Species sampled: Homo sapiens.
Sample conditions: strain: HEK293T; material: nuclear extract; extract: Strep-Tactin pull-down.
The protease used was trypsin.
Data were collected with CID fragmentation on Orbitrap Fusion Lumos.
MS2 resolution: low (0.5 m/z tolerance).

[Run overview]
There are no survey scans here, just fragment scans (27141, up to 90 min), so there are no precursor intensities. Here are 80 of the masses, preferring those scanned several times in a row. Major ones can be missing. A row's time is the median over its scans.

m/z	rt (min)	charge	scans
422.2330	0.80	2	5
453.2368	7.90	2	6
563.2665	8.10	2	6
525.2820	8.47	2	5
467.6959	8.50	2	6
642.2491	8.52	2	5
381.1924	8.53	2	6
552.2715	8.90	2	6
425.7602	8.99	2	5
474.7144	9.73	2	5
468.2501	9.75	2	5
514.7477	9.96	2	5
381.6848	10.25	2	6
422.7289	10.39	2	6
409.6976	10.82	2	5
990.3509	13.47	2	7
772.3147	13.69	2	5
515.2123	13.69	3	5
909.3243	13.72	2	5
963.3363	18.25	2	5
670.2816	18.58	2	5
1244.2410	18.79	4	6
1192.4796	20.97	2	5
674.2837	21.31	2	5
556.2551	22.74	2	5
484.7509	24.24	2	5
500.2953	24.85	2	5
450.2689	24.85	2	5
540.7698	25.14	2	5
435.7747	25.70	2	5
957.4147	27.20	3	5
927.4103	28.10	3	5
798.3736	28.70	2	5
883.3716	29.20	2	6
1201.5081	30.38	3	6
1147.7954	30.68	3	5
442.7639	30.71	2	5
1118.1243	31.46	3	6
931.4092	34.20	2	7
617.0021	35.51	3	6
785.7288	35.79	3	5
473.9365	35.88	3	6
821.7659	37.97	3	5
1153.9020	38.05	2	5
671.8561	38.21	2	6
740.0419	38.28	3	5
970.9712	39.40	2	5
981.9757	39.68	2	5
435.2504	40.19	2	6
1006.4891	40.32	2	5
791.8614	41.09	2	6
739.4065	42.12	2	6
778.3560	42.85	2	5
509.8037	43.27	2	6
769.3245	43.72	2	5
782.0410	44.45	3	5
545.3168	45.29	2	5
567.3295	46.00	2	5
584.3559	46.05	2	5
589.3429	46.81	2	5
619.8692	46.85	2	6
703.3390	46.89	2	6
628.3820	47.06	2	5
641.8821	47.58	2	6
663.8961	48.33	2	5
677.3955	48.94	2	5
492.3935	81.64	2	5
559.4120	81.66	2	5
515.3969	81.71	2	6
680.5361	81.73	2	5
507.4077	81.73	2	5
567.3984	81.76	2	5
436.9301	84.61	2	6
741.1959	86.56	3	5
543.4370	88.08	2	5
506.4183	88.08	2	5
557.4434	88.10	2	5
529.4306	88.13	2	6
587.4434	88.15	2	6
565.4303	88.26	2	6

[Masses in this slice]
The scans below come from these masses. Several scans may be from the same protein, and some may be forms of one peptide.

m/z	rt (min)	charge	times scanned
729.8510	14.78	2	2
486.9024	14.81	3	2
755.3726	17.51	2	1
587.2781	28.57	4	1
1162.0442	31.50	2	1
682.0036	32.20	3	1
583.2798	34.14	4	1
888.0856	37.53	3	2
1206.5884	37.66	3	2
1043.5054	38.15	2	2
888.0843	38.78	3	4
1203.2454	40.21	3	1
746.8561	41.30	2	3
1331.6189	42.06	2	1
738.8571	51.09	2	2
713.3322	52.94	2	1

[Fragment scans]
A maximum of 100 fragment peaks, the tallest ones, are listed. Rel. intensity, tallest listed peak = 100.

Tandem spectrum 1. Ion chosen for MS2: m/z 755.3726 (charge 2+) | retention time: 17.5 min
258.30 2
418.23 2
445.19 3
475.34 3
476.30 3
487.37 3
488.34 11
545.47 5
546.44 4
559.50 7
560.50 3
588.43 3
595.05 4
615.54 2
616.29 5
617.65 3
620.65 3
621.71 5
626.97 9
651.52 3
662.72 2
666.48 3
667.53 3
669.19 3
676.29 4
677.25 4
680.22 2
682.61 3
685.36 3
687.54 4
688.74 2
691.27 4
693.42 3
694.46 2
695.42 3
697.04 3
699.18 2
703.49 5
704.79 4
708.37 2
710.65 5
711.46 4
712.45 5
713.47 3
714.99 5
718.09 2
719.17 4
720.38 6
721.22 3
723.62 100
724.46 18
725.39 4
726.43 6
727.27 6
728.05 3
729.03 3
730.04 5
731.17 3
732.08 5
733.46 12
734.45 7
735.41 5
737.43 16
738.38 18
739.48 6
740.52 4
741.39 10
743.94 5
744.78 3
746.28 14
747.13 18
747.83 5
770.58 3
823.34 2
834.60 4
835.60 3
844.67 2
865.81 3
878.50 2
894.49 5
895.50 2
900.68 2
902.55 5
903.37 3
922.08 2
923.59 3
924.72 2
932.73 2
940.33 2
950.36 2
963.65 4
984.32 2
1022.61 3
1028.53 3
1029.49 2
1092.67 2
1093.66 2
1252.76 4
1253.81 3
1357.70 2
Peptide candidates:
* [Acetyl]-SKC[Carbamidomethyl]EEM[Oxidation]KATVIR, probability 85%
* anything else, probability 15%
Peak identities:
y4	488.34
y5	559.50
y6	687.54
y7	834.60
y8	963.65
y9	1092.67
y10(2+)	626.97
b3	418.23
b5	676.29
b6	823.34
parent-H2O(2+)	746.28
y5 13C	560.50

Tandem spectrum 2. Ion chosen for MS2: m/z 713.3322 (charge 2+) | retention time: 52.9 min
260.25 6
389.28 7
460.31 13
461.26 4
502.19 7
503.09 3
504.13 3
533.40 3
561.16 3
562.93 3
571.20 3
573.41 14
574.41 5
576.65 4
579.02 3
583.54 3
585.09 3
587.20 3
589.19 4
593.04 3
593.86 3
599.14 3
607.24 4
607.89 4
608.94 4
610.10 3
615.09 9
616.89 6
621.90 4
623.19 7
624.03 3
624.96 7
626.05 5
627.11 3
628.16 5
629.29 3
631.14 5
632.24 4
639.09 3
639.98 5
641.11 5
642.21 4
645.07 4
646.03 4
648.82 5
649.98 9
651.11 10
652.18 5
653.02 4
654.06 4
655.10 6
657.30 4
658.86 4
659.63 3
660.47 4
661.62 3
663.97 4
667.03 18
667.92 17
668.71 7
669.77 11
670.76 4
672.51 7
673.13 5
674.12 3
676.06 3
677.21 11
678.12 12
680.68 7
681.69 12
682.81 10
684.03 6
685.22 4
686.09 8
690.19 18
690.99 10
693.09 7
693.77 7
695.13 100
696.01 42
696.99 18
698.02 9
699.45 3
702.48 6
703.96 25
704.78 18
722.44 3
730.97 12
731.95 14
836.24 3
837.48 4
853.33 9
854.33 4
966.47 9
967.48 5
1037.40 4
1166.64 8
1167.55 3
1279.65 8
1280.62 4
Peptide candidates:
* DLNMDC[Trioxidation]IIAEIK, probability 90%
Peak identities:
y2	260.25
y3	389.28
y4	460.31
y5	573.41
y7	837.48
b5	589.19
b7	853.33
b8	966.47
b9	1037.40
b10	1166.64
b11	1279.65
b5-H2O	571.20
b7-NH3	836.24
y4 13C	461.26
y5 13C	574.41
b7 13C	854.33
b8 13C	967.48
b10 13C	1167.55
b11 13C	1280.62

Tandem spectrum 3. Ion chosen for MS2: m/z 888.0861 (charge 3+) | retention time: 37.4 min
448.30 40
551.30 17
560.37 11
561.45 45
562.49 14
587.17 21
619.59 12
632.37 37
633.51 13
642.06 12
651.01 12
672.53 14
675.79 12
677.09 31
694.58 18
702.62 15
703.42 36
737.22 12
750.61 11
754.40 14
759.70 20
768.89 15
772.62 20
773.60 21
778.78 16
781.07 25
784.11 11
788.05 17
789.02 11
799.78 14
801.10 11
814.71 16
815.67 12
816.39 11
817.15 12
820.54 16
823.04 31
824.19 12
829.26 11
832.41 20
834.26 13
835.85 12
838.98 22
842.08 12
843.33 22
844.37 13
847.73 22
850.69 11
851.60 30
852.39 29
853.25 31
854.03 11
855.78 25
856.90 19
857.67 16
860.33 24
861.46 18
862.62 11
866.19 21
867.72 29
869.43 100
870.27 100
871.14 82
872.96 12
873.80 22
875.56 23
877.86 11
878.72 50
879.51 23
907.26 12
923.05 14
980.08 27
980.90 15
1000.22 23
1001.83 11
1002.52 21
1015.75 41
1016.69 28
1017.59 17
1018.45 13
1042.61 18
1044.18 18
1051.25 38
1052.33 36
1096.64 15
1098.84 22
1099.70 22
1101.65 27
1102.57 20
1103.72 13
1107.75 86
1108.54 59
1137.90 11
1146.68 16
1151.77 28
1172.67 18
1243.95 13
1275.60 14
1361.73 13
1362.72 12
Peptide candidates:
* C[Carbamidomethyl]QNSKLEAAVAQSEQQ[Deamidated]GEAALSDAR, probability 60%
* C[Carbamidomethyl]QNSKLEAAVAQSEQ[Deamidated]QGEAALSDAR, probability 25%
* C[Carbamidomethyl]QNSKLEAAVAQSEQQGEAALSDAR as its M+1 isotope, probability 10%
Peak identities, assuming the first:
y4	448.30
y5	561.45
y6	632.37
y7	703.42
y8	832.41
y11	1146.68
y12	1275.60
b9	1002.52
b10	1101.65
b10(2+)	551.30
b11	1172.67
b12(2+)	651.01
b13(2+)	694.58
b15(2+)	823.04
b22(2+)	1151.77
y5 13C	562.49
y6 13C	633.51
b10 13C	1102.57

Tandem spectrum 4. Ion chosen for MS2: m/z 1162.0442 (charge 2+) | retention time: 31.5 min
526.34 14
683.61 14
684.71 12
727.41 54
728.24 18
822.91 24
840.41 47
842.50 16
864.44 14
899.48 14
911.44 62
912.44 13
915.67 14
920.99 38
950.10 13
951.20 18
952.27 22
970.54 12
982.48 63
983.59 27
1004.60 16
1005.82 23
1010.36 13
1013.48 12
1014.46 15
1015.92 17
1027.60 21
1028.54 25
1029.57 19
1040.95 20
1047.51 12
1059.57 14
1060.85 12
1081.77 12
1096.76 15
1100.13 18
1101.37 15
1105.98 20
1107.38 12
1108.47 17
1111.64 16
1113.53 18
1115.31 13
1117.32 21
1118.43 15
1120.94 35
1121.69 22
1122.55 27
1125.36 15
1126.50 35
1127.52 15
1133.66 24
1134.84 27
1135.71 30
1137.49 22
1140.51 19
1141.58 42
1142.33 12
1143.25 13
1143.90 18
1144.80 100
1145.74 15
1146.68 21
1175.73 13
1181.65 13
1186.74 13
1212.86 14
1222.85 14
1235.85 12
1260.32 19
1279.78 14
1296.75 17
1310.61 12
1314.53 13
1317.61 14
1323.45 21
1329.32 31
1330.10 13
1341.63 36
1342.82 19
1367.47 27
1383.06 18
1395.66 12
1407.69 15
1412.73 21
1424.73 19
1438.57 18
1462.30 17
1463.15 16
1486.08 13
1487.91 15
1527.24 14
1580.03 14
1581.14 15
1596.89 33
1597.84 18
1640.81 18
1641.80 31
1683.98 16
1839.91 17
Peptide candidates: none found

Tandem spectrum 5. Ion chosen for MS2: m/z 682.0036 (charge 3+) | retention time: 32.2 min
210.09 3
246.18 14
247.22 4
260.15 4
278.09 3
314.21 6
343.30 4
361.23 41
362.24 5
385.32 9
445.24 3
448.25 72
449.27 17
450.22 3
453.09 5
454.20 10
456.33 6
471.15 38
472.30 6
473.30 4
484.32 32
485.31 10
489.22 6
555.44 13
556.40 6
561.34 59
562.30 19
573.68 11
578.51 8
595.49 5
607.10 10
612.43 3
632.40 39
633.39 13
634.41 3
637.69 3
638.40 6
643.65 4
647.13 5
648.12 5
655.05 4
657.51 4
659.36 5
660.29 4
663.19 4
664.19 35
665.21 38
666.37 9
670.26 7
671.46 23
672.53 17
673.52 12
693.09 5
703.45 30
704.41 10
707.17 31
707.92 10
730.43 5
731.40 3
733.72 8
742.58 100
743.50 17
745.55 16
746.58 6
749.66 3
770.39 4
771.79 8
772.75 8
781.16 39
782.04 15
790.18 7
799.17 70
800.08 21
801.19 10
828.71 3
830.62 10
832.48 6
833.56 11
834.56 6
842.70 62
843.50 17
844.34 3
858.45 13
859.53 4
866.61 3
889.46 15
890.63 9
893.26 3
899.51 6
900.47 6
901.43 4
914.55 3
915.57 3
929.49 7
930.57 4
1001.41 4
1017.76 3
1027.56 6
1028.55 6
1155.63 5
Peptide candidates:
* LEAAVAQSEQQGEAALSDAR, probability 99%
Peak identities:
y2	246.18
y3	361.23
y4	448.25
y5	561.34
y6	632.40
y7	703.45
y8	832.48
y9	889.46
y11(2+)	573.68
y14(2+)	745.55
y15(2+)	781.16
y16(2+)	830.62
b3	314.21
b4	385.32
b5	484.32
b6	555.44
b8	770.39
b9	899.51
b10	1027.56
b11	1155.63
b11(2+)	578.51
b12(2+)	607.10
b13(2+)	671.46
b14(2+)	707.17
b15(2+)	742.58
b16(2+)	799.17
b17(2+)	842.70
b17-H2O(2+)	833.56
y3 13C	362.24
y4 13C	449.27
b5 13C	485.31
b6 13C	556.40
y5 13C	562.30
y6 13C	633.39
y7 13C	704.41
y9 13C	890.63

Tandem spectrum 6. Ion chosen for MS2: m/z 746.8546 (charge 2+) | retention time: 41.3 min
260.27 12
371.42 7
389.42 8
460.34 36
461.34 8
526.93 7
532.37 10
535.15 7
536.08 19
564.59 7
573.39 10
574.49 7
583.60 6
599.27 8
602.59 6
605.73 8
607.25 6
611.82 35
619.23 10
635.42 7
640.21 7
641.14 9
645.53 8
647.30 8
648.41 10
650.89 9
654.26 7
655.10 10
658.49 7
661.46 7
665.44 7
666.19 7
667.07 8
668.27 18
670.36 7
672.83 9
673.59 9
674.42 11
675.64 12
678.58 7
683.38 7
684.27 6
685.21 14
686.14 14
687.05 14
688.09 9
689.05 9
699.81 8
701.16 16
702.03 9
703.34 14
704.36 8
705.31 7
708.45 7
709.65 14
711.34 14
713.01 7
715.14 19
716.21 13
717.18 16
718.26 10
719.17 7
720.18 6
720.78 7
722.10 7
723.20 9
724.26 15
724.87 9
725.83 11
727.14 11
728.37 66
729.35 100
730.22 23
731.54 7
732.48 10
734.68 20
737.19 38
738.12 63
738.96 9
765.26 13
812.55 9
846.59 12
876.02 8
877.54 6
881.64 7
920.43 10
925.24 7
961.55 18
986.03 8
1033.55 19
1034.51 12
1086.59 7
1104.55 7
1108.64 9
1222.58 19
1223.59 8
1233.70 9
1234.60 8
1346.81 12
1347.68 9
Compared with scan 2, this peptide measures about 67.04 Da heavier. Shared peaks include that scan's y2, y3, y4 and y5. Shifted by that mass: scan 2's b7 to 920.43, b8 to 1033.55, b9 to 1104.55, b10 to 1233.70.
Peptide candidates:
* [Acetyl]-DLNM[Oxidation]DC[Carbamidomethyl]IIAEIK, probability 80%
* anything else, probability 20%
Peak identities:
y2	260.27
y3	389.42
y4	460.34
y5	573.39
y7	846.59
y8	961.55
y9	1108.64
y10	1222.58
y10(2+)	611.82
b4	532.37
b5	647.30
b7	920.43
b8	1033.55
b9	1104.55
b10	1233.70
b9-H2O	1086.59
a5	619.23
parent-H2O(2+)	738.12
y4 13C	461.34
b8 13C	1034.51
y10 13C	1223.59
b10 13C	1234.60

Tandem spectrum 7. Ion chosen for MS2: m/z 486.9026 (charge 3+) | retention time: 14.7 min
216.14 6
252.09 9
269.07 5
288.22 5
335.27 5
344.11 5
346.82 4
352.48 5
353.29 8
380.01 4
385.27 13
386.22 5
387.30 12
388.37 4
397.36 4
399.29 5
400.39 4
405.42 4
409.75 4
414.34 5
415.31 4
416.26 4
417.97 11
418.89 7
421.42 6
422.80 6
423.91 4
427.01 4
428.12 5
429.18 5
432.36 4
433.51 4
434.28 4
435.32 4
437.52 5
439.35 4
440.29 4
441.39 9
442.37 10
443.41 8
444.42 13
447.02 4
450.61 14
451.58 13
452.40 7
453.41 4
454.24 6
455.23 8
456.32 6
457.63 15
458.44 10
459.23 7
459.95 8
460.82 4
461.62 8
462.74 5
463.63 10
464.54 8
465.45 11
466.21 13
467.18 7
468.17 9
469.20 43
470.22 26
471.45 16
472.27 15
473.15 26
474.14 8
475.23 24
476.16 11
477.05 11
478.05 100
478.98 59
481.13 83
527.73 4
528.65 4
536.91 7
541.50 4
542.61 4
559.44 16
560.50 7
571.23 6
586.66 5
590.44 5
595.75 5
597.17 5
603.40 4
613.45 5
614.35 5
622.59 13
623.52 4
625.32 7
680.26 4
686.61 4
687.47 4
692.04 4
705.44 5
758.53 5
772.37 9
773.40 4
Peptide candidates:
* SKC[Trioxidation]EEM[Oxidation]KATVIR, probability 85%
* anything else, probability 15%
Peak identities:
y2	288.22
y3	387.30
y5	559.44
y7(2+)	417.97
y10(2+)	622.59
b2	216.14
b6	772.37
b7(2+)	450.61
a4	468.17
b4-H2O or b8-NH3(2+)	478.05
parent-H2O(3+)	481.13
y5 13C	560.50
b6 13C	773.40

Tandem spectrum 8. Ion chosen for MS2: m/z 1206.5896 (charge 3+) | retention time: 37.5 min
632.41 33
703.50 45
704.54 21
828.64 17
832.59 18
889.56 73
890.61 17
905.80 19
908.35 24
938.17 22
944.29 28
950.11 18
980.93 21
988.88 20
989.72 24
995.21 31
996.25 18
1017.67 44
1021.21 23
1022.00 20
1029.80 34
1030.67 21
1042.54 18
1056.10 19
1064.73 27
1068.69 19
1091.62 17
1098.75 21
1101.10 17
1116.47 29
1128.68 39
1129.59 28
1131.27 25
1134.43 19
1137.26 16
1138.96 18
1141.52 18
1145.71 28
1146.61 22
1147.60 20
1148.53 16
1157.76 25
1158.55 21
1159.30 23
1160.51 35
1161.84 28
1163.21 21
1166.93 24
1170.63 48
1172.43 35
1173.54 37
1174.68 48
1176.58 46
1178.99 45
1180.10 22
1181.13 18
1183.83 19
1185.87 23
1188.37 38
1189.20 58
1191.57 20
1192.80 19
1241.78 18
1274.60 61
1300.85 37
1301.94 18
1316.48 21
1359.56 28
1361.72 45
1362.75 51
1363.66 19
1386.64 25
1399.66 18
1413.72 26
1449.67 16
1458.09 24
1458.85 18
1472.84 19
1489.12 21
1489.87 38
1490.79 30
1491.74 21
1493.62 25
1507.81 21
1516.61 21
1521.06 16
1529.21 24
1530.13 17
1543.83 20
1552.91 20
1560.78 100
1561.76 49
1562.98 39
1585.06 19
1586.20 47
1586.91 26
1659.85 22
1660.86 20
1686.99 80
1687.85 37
Peptide candidates:
* LTAEVENAKC[Carbamidomethyl]QNSKLEAAVAQSEQQGEAALSDAR as its M+1 isotope, probability 50%
* LTAEVENAKC[Carbamidomethyl]QN[Deamidated]SKLEAAVAQSEQQGEAALSDAR, probability 20%
* LTAEVENAKC[Carbamidomethyl]Q[Deamidated]NSKLEAAVAQSEQQGEAALSDAR, probability 10%
* anything else, probability 20%
Peak identities, assuming the first:
y6	632.41
y7	703.50
y8	832.59
y9	889.56
y10	1017.67
y11	1145.71
y12	1274.60
y13	1361.72
y14	1489.87
y15	1560.78
y16	1659.85
b15	1686.99
b17(2+)	944.29
b20(2+)	1064.73
b21(2+)	1128.68
b22(2+)	1172.43
b24(2+)	1300.85
b27(2+)	1458.09
b28(2+)	1493.62
y7 13C	704.54
y9 13C	890.61
y11 13C	1146.61
y14 13C	1490.79
y15 13C	1561.76
y16 13C	1660.86
b15 13C	1687.85

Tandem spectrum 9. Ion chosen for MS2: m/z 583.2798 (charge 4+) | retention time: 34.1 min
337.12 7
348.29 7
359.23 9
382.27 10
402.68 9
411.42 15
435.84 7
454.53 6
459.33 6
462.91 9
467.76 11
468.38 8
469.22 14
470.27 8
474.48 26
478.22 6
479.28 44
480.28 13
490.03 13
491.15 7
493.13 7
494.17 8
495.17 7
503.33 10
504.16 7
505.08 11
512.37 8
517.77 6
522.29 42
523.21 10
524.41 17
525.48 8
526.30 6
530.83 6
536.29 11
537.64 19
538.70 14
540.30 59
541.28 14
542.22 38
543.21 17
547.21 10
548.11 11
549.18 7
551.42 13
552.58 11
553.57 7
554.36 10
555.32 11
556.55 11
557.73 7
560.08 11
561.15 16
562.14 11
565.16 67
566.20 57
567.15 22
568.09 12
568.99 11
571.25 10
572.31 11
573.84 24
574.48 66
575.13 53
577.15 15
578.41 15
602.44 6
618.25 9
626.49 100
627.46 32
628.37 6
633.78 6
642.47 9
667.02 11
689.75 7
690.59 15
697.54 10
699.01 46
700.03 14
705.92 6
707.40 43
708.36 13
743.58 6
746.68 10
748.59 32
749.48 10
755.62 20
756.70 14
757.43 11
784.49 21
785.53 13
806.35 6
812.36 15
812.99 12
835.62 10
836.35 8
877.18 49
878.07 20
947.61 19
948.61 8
Peptide candidates:
* AKQDM[Oxidation]AC[Carbamidomethyl]LIREYQEVMNSK, probability 99%
Peak identities:
y3	348.29
y4	479.28
y5	578.41
y6	707.40
y10(2+)	642.47
y11(2+)	699.01
y12(2+)	755.62
b9(2+)	524.41
b10(2+)	602.44
b11(2+)	667.02
b12(2+)	748.59
b13(2+)	812.36
b13(3+)	542.22
b14(2+)	877.18
y13(2+) or y7	835.62
y4 13C	480.28
y6 13C	708.36

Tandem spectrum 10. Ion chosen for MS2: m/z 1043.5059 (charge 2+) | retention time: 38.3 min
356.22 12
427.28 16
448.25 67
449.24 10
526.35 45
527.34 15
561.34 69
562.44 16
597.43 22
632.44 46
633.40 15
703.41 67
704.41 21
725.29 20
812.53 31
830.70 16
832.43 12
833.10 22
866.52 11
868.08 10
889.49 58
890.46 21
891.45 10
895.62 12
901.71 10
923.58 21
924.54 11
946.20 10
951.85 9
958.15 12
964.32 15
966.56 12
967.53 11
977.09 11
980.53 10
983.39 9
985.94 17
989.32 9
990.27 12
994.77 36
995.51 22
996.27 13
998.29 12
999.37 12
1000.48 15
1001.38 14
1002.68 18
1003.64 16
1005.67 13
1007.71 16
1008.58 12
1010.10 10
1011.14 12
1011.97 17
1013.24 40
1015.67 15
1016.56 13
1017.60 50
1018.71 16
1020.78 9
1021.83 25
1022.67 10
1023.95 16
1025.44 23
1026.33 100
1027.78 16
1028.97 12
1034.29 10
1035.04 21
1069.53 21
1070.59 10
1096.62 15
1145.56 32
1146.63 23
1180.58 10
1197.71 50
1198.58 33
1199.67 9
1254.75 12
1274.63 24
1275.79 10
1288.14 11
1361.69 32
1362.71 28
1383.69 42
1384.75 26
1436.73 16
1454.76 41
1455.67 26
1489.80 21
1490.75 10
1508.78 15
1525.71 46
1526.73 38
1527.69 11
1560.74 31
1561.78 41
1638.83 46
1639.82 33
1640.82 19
Relative to scan 5, this peptide measures about 42.01 Da heavier. Recurring here: that scan's y4, y5, y6, y7, y8 and y9. Moved by the same mass: that scan's b3 to 356.22, b4 to 427.28, b5 to 526.35, b6 to 597.43, b8 to 812.53.
Peptide candidates:
* [Acetyl]-LEAAVAQSEQQGEAALSDAR, probability 90%
Peak identities:
y4	448.25
y5	561.34
y6	632.44
y7	703.41
y8	832.43
y9	889.49
y10	1017.60
y11	1145.56
y12	1274.63
y13	1361.69
y14	1489.80
y15	1560.74
y18(2+)	901.71
b3	356.22
b4	427.28
b5	526.35
b6	597.43
b7	725.29
b8	812.53
b10	1069.53
b11	1197.71
b12	1254.75
b13	1383.69
b14	1454.76
b15	1525.71
b16	1638.83
y10-NH3	1000.48
b9-H2O	923.58
b11-NH3	1180.58
b14-H2O	1436.73
b15-NH3	1508.78
y4 13C	449.24
b5 13C	527.34
y5 13C	562.44
y6 13C	633.40
y7 13C	704.41
y9 13C	890.46
y10 13C	1018.71
b10 13C	1070.59
y11 13C	1146.63
b11 13C	1198.58
y12 13C	1275.79
y13 13C	1362.71
b13 13C	1384.75
b14 13C	1455.67
y14 13C	1490.75
b15 13C	1526.73
b16 13C	1639.82

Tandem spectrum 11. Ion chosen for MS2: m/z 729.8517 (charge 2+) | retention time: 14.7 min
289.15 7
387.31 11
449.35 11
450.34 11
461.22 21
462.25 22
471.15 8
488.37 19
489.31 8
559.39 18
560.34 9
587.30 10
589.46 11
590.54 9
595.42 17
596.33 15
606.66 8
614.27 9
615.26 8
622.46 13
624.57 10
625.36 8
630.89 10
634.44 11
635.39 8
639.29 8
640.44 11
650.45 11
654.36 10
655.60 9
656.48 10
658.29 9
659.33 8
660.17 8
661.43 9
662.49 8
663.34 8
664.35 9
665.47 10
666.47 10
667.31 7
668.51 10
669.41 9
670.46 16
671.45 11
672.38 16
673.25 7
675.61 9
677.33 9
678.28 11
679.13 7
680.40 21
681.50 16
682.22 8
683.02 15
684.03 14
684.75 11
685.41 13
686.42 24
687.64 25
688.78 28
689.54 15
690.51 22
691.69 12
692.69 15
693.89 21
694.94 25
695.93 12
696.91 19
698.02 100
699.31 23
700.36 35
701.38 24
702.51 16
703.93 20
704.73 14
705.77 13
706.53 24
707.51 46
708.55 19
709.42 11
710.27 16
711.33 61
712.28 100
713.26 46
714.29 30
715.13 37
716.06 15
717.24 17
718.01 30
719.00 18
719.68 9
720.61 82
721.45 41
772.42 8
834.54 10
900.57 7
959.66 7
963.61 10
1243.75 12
The same neutral mass as scan 7, at another charge and at about the same time. Recurring here: scan 7's b6, y3, y5 and y10(2+).
Peptide candidates:
* SKC[Trioxidation]EEM[Oxidation]KATVIR, probability 85%
* anything else, probability 15%
Peak identities:
y3	387.31
y4	488.37
y5	559.39
y6	687.64
y7	834.54
y8	963.61
y10	1243.75
y10(2+)	622.46
b6	772.42
b7	900.57
y4-NH3	471.15
parent-H2O(2+)	720.61
y4 13C	489.31
y5 13C	560.34

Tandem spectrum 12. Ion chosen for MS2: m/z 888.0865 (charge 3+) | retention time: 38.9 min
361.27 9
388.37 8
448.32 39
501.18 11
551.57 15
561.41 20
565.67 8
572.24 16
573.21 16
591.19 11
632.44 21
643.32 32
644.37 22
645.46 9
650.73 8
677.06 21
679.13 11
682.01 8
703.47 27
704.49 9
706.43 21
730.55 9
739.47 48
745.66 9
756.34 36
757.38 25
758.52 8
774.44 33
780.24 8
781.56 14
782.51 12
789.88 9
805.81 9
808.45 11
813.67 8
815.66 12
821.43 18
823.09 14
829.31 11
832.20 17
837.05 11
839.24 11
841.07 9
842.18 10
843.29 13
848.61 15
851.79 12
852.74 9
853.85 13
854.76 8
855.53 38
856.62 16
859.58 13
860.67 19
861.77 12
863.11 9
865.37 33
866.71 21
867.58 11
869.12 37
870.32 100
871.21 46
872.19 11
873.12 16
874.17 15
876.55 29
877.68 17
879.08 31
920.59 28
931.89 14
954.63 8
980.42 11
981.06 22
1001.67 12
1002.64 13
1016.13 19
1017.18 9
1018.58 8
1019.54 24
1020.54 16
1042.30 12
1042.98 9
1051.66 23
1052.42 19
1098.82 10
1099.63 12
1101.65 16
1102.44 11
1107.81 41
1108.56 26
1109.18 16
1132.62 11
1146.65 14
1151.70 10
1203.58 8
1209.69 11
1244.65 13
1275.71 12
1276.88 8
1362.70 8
Against scan 5, the neutral mass is about 618.25 Da heavier. The peaks in common include scan 5's y3, y4, y5, y6, y7 and y15(2+). Moved by the same mass, divided by the ion's charge: scan 5's b13(2+) to 980.42 (b18(2+) here), b14(2+) to 1016.13 (b19(2+) here), b15(2+) to 1051.66 (b20(2+) here), b16(2+) to 1107.81 (b21(2+) here), b17(2+) to 1151.70 (b22(2+) here).
Peptide candidates:
* C[Carbamidomethyl]QNSKLEAAVAQSEQQ[Deamidated]GEAALSDAR, probability 75%
* C[Carbamidomethyl]QNSKLEAAVAQSEQ[Deamidated]QGEAALSDAR, probability 20%
Peak identities, assuming the first:
y3	361.27
y4	448.32
y5	561.41
y6	632.44
y7	703.47
y10	1018.58
y11	1146.65
y12	1275.71
y13	1362.70
y13(2+)	682.01
y15(2+)	781.56
y17(2+)	866.71
b9	1002.64
b10	1101.65
b10(2+)	551.57
b15(2+)	823.09
b18(2+)	980.42
b19(2+)	1016.13
b20(2+)	1051.66
b21(2+)	1107.81
b22(2+)	1151.70
b24(2+)	1244.65
y7 13C	704.49
y12 13C	1276.88

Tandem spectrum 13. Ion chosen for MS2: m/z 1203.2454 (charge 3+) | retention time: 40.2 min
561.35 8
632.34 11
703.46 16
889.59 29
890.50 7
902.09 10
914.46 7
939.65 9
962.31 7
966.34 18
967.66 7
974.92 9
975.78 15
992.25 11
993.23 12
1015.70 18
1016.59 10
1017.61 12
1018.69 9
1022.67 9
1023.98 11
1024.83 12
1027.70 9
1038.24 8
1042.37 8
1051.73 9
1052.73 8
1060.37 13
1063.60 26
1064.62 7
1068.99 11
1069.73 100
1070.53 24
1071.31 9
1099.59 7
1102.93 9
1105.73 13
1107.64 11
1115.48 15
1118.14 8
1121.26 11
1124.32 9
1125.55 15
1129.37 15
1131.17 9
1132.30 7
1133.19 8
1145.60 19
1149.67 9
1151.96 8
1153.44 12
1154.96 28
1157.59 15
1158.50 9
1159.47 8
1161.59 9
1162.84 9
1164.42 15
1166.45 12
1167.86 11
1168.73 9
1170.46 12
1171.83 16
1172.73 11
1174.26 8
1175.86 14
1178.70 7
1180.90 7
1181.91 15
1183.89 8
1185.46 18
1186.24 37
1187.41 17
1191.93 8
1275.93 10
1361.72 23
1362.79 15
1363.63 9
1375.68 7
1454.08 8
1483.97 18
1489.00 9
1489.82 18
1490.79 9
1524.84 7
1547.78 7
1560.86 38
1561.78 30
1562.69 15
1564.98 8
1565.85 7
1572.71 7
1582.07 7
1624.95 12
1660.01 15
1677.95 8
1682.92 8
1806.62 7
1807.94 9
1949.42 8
Compared with scan 5, the neutral mass is about 1563.73 Da heavier. The peaks in common include scan 5's y5, y6, y7 and y9. Shifted by that mass, divided by the ion's charge: that scan's b14(2+) to 1489.00 (b28(2+) here).
Peptide candidates:
* LTAEVENAKC[Trioxidation]QNSKLEAAVAQSEQQGEAALSDAR, probability 60%
* anything else, probability 40%
Peak identities:
y5	561.35
y6	632.34
y7	703.46
y9	889.59
y10	1017.61
y11	1145.60
y13	1361.72
y14	1489.82
y15	1560.86
y20(2+)	1022.67
b10	1107.64
b14	1564.98
b15	1677.95
b19(2+)	1024.83
b20(2+)	1060.37
b21(2+)	1124.32
b22(2+)	1167.86
b28(2+)	1489.00
b19-H2O(2+)	1015.70
b17(2+) or b9-NH3	939.65
y19(2+) or b18-H2O(2+)	966.34
y16 or b15-H2O	1660.01
y9 13C	890.50
y10 13C	1018.69
y13 13C	1362.79
y14 13C	1490.79
y15 13C	1561.78
b14 13C	1565.85

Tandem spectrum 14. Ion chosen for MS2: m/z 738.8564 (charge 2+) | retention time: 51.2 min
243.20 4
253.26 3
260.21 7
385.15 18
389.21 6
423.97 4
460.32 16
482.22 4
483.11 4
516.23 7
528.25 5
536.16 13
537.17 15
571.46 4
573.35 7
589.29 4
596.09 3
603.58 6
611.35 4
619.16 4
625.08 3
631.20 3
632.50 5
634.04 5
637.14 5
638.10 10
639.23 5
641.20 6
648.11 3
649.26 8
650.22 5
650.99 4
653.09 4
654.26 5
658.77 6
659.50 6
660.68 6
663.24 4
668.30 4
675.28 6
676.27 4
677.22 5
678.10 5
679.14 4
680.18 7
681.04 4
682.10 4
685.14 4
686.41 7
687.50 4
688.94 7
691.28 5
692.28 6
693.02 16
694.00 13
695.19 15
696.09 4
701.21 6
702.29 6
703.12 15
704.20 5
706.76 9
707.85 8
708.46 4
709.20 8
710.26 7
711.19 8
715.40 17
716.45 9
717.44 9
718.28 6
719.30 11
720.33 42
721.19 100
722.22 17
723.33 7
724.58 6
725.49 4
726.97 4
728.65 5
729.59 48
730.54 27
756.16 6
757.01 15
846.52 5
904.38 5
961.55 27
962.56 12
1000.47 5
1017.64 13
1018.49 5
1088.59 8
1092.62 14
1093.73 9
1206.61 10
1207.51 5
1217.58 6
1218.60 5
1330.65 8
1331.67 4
Relative to scan 2, this peptide measures about 51.05 Da heavier. Recurring here: scan 2's y2, y3, y4 and y5. Moved by the same mass: that scan's b7 to 904.38, b9 to 1088.59, b10 to 1217.58, b11 to 1330.65.
Peptide candidates:
* [Acetyl]-DLNMDC[Carbamidomethyl]IIAEIK, probability 85%
* anything else, probability 15%
Peak identities:
y2	260.21
y3	389.21
y4	460.32
y5	573.35
y6	686.41
y7	846.52
y8	961.55
y9	1092.62
y10	1206.61
b3	385.15
b4	516.23
b5	631.20
b7	904.38
b9	1088.59
b10	1217.58
b11	1330.65
b8-NH3	1000.47
parent-H2O(2+)	729.59
y6 13C	687.50
y8 13C	962.56
y9 13C	1093.73
y10 13C	1207.51
b10 13C	1218.60
b11 13C	1331.67

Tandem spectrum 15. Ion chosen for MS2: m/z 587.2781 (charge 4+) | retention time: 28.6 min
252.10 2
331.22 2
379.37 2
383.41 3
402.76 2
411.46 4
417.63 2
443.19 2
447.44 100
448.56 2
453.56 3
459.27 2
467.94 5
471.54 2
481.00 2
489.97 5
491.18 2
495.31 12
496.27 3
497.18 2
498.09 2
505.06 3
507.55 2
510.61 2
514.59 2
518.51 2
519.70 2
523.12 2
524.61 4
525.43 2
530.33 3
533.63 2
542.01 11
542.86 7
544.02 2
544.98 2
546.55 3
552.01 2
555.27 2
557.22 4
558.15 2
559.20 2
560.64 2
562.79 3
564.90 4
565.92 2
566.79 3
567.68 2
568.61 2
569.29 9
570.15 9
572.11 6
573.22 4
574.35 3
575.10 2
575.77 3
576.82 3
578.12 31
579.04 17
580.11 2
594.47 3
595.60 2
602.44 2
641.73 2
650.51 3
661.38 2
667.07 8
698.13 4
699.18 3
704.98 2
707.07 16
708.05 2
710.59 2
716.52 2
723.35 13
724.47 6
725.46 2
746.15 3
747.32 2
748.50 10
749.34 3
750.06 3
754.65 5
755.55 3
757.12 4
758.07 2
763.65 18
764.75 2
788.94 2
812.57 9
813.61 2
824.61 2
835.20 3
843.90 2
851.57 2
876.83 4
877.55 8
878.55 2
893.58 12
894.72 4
Against scan 9, the neutral mass is about 15.99 Da heavier. Shared peaks include that scan's b12(2+), b13(2+) and b13(3+). Moved by the same mass, divided by the ion's charge: that scan's y4 to 495.31, y6 to 723.35, y11(2+) to 707.07, y12(2+) to 763.65.
Peptide candidates:
* AKQDM[Oxidation]AC[Carbamidomethyl]LIREYQEVM[Oxidation]NSK, probability 99%
Peak identities:
y4	495.31
y6	723.35
y11(2+)	707.07
y12(2+)	763.65
b4	443.19
b12(2+)	748.50
b13(2+)	812.57
b13(3+)	542.01
y4 13C	496.27
y6 13C	724.47

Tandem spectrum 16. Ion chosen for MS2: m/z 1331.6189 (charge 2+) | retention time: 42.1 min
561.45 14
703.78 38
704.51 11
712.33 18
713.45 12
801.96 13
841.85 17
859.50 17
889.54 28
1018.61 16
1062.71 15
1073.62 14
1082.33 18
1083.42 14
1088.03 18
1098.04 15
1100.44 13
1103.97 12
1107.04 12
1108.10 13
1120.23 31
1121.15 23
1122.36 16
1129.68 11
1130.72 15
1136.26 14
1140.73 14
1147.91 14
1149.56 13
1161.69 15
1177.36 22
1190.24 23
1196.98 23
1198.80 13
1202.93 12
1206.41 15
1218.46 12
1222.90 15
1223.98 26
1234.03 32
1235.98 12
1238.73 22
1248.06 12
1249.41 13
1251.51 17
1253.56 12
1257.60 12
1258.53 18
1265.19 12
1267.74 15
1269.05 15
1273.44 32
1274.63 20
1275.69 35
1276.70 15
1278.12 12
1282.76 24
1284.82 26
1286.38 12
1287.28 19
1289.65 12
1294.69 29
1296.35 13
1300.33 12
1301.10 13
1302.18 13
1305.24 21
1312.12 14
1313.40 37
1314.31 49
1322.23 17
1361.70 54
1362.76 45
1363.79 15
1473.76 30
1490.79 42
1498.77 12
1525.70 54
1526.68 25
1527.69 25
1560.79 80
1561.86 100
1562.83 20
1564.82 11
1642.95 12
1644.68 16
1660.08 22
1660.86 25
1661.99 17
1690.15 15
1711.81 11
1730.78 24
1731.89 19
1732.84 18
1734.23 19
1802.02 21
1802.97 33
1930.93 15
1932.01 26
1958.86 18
Peptide candidates:
* C[Carbamidomethyl]QNSKLEAAVAQSEQQ[Deamidated]GEAALSDAR, probability 85%
* anything else, probability 15%
Peak identities:
y5	561.45
y9	889.54
y10	1018.61
y12	1275.69
y13	1362.76
y14	1490.79
y15	1561.86
y16	1660.86
y17	1731.89
y18	1802.97
y19	1932.01
y22(2+)	1130.72
y14-NH3	1473.76
b12-H2O	1282.76
b14-H2O	1498.77
a10	1073.62
y12 13C	1276.70
y13 13C	1363.79
y15 13C	1562.83
y16 13C	1661.99
y17 13C	1732.84

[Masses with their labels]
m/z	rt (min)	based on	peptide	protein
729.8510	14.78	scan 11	SKC[Trioxidation]EEM[Oxidation]KATVIR	KRT86 (or a close relative), a contaminant
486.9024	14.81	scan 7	SKC[Trioxidation]EEM[Oxidation]KATVIR	KRT86 (or a close relative), a contaminant
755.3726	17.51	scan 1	[Acetyl]-SKC[Carbamidomethyl]EEM[Oxidation]KATVIR	KRT86 (or a close relative), a contaminant
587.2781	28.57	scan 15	AKQDM[Oxidation]AC[Carbamidomethyl]LIREYQEVM[Oxidation]NSK	KRT86 (or a close relative), a contaminant
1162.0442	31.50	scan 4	no label	-
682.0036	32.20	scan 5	LEAAVAQSEQQGEAALSDAR	KRT86 (or a close relative), a contaminant
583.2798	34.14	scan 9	AKQDM[Oxidation]AC[Carbamidomethyl]LIREYQEVMNSK	KRT86 (or a close relative), a contaminant
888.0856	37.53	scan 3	C[Carbamidomethyl]QNSKLEAAVAQSEQQ[Deamidated]GEAALSDAR (modification uncertain)	KRT86 (or a close relative), a contaminant
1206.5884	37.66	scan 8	LTAEVENAKC[Carbamidomethyl]QNSKLEAAVAQSEQQGEAALSDAR as its M+1 isotope (only a guess)	KRT86 (or a close relative), a contaminant, if the peptide is right
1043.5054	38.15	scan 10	[Acetyl]-LEAAVAQSEQQGEAALSDAR	KRT86 (or a close relative), a contaminant
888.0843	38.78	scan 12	C[Carbamidomethyl]QNSKLEAAVAQSEQQ[Deamidated]GEAALSDAR (site uncertain)	KRT86 (or a close relative), a contaminant
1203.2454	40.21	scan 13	LTAEVENAKC[Trioxidation]QNSKLEAAVAQSEQQGEAALSDAR (uncertain)	KRT86 (or a close relative), a contaminant, if the peptide is right
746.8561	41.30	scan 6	[Acetyl]-DLNM[Oxidation]DC[Carbamidomethyl]IIAEIK (uncertain)	KRT86 (or a close relative), a contaminant, if the peptide is right
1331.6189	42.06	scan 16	C[Carbamidomethyl]QNSKLEAAVAQSEQQ[Deamidated]GEAALSDAR	KRT86 (or a close relative), a contaminant
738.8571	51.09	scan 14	[Acetyl]-DLNMDC[Carbamidomethyl]IIAEIK	KRT86 (or a close relative), a contaminant
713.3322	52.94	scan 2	DLNMDC[Trioxidation]IIAEIK	KRT86 (or a close relative), a contaminant

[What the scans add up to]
- Scans 1, 2, 3, 5, 7, 9, 10, 11, 12, 14, 15 and 16: 5 peptides of Keratin, type II cuticular Hb6 (KRT86, O43790), a common contaminant. These scans cover residues 268-279, 299-310, 341-365 and 378-396 of its 486 residues. Each could also come from a close relative. Scans 6, 8 and 13 may belong here too.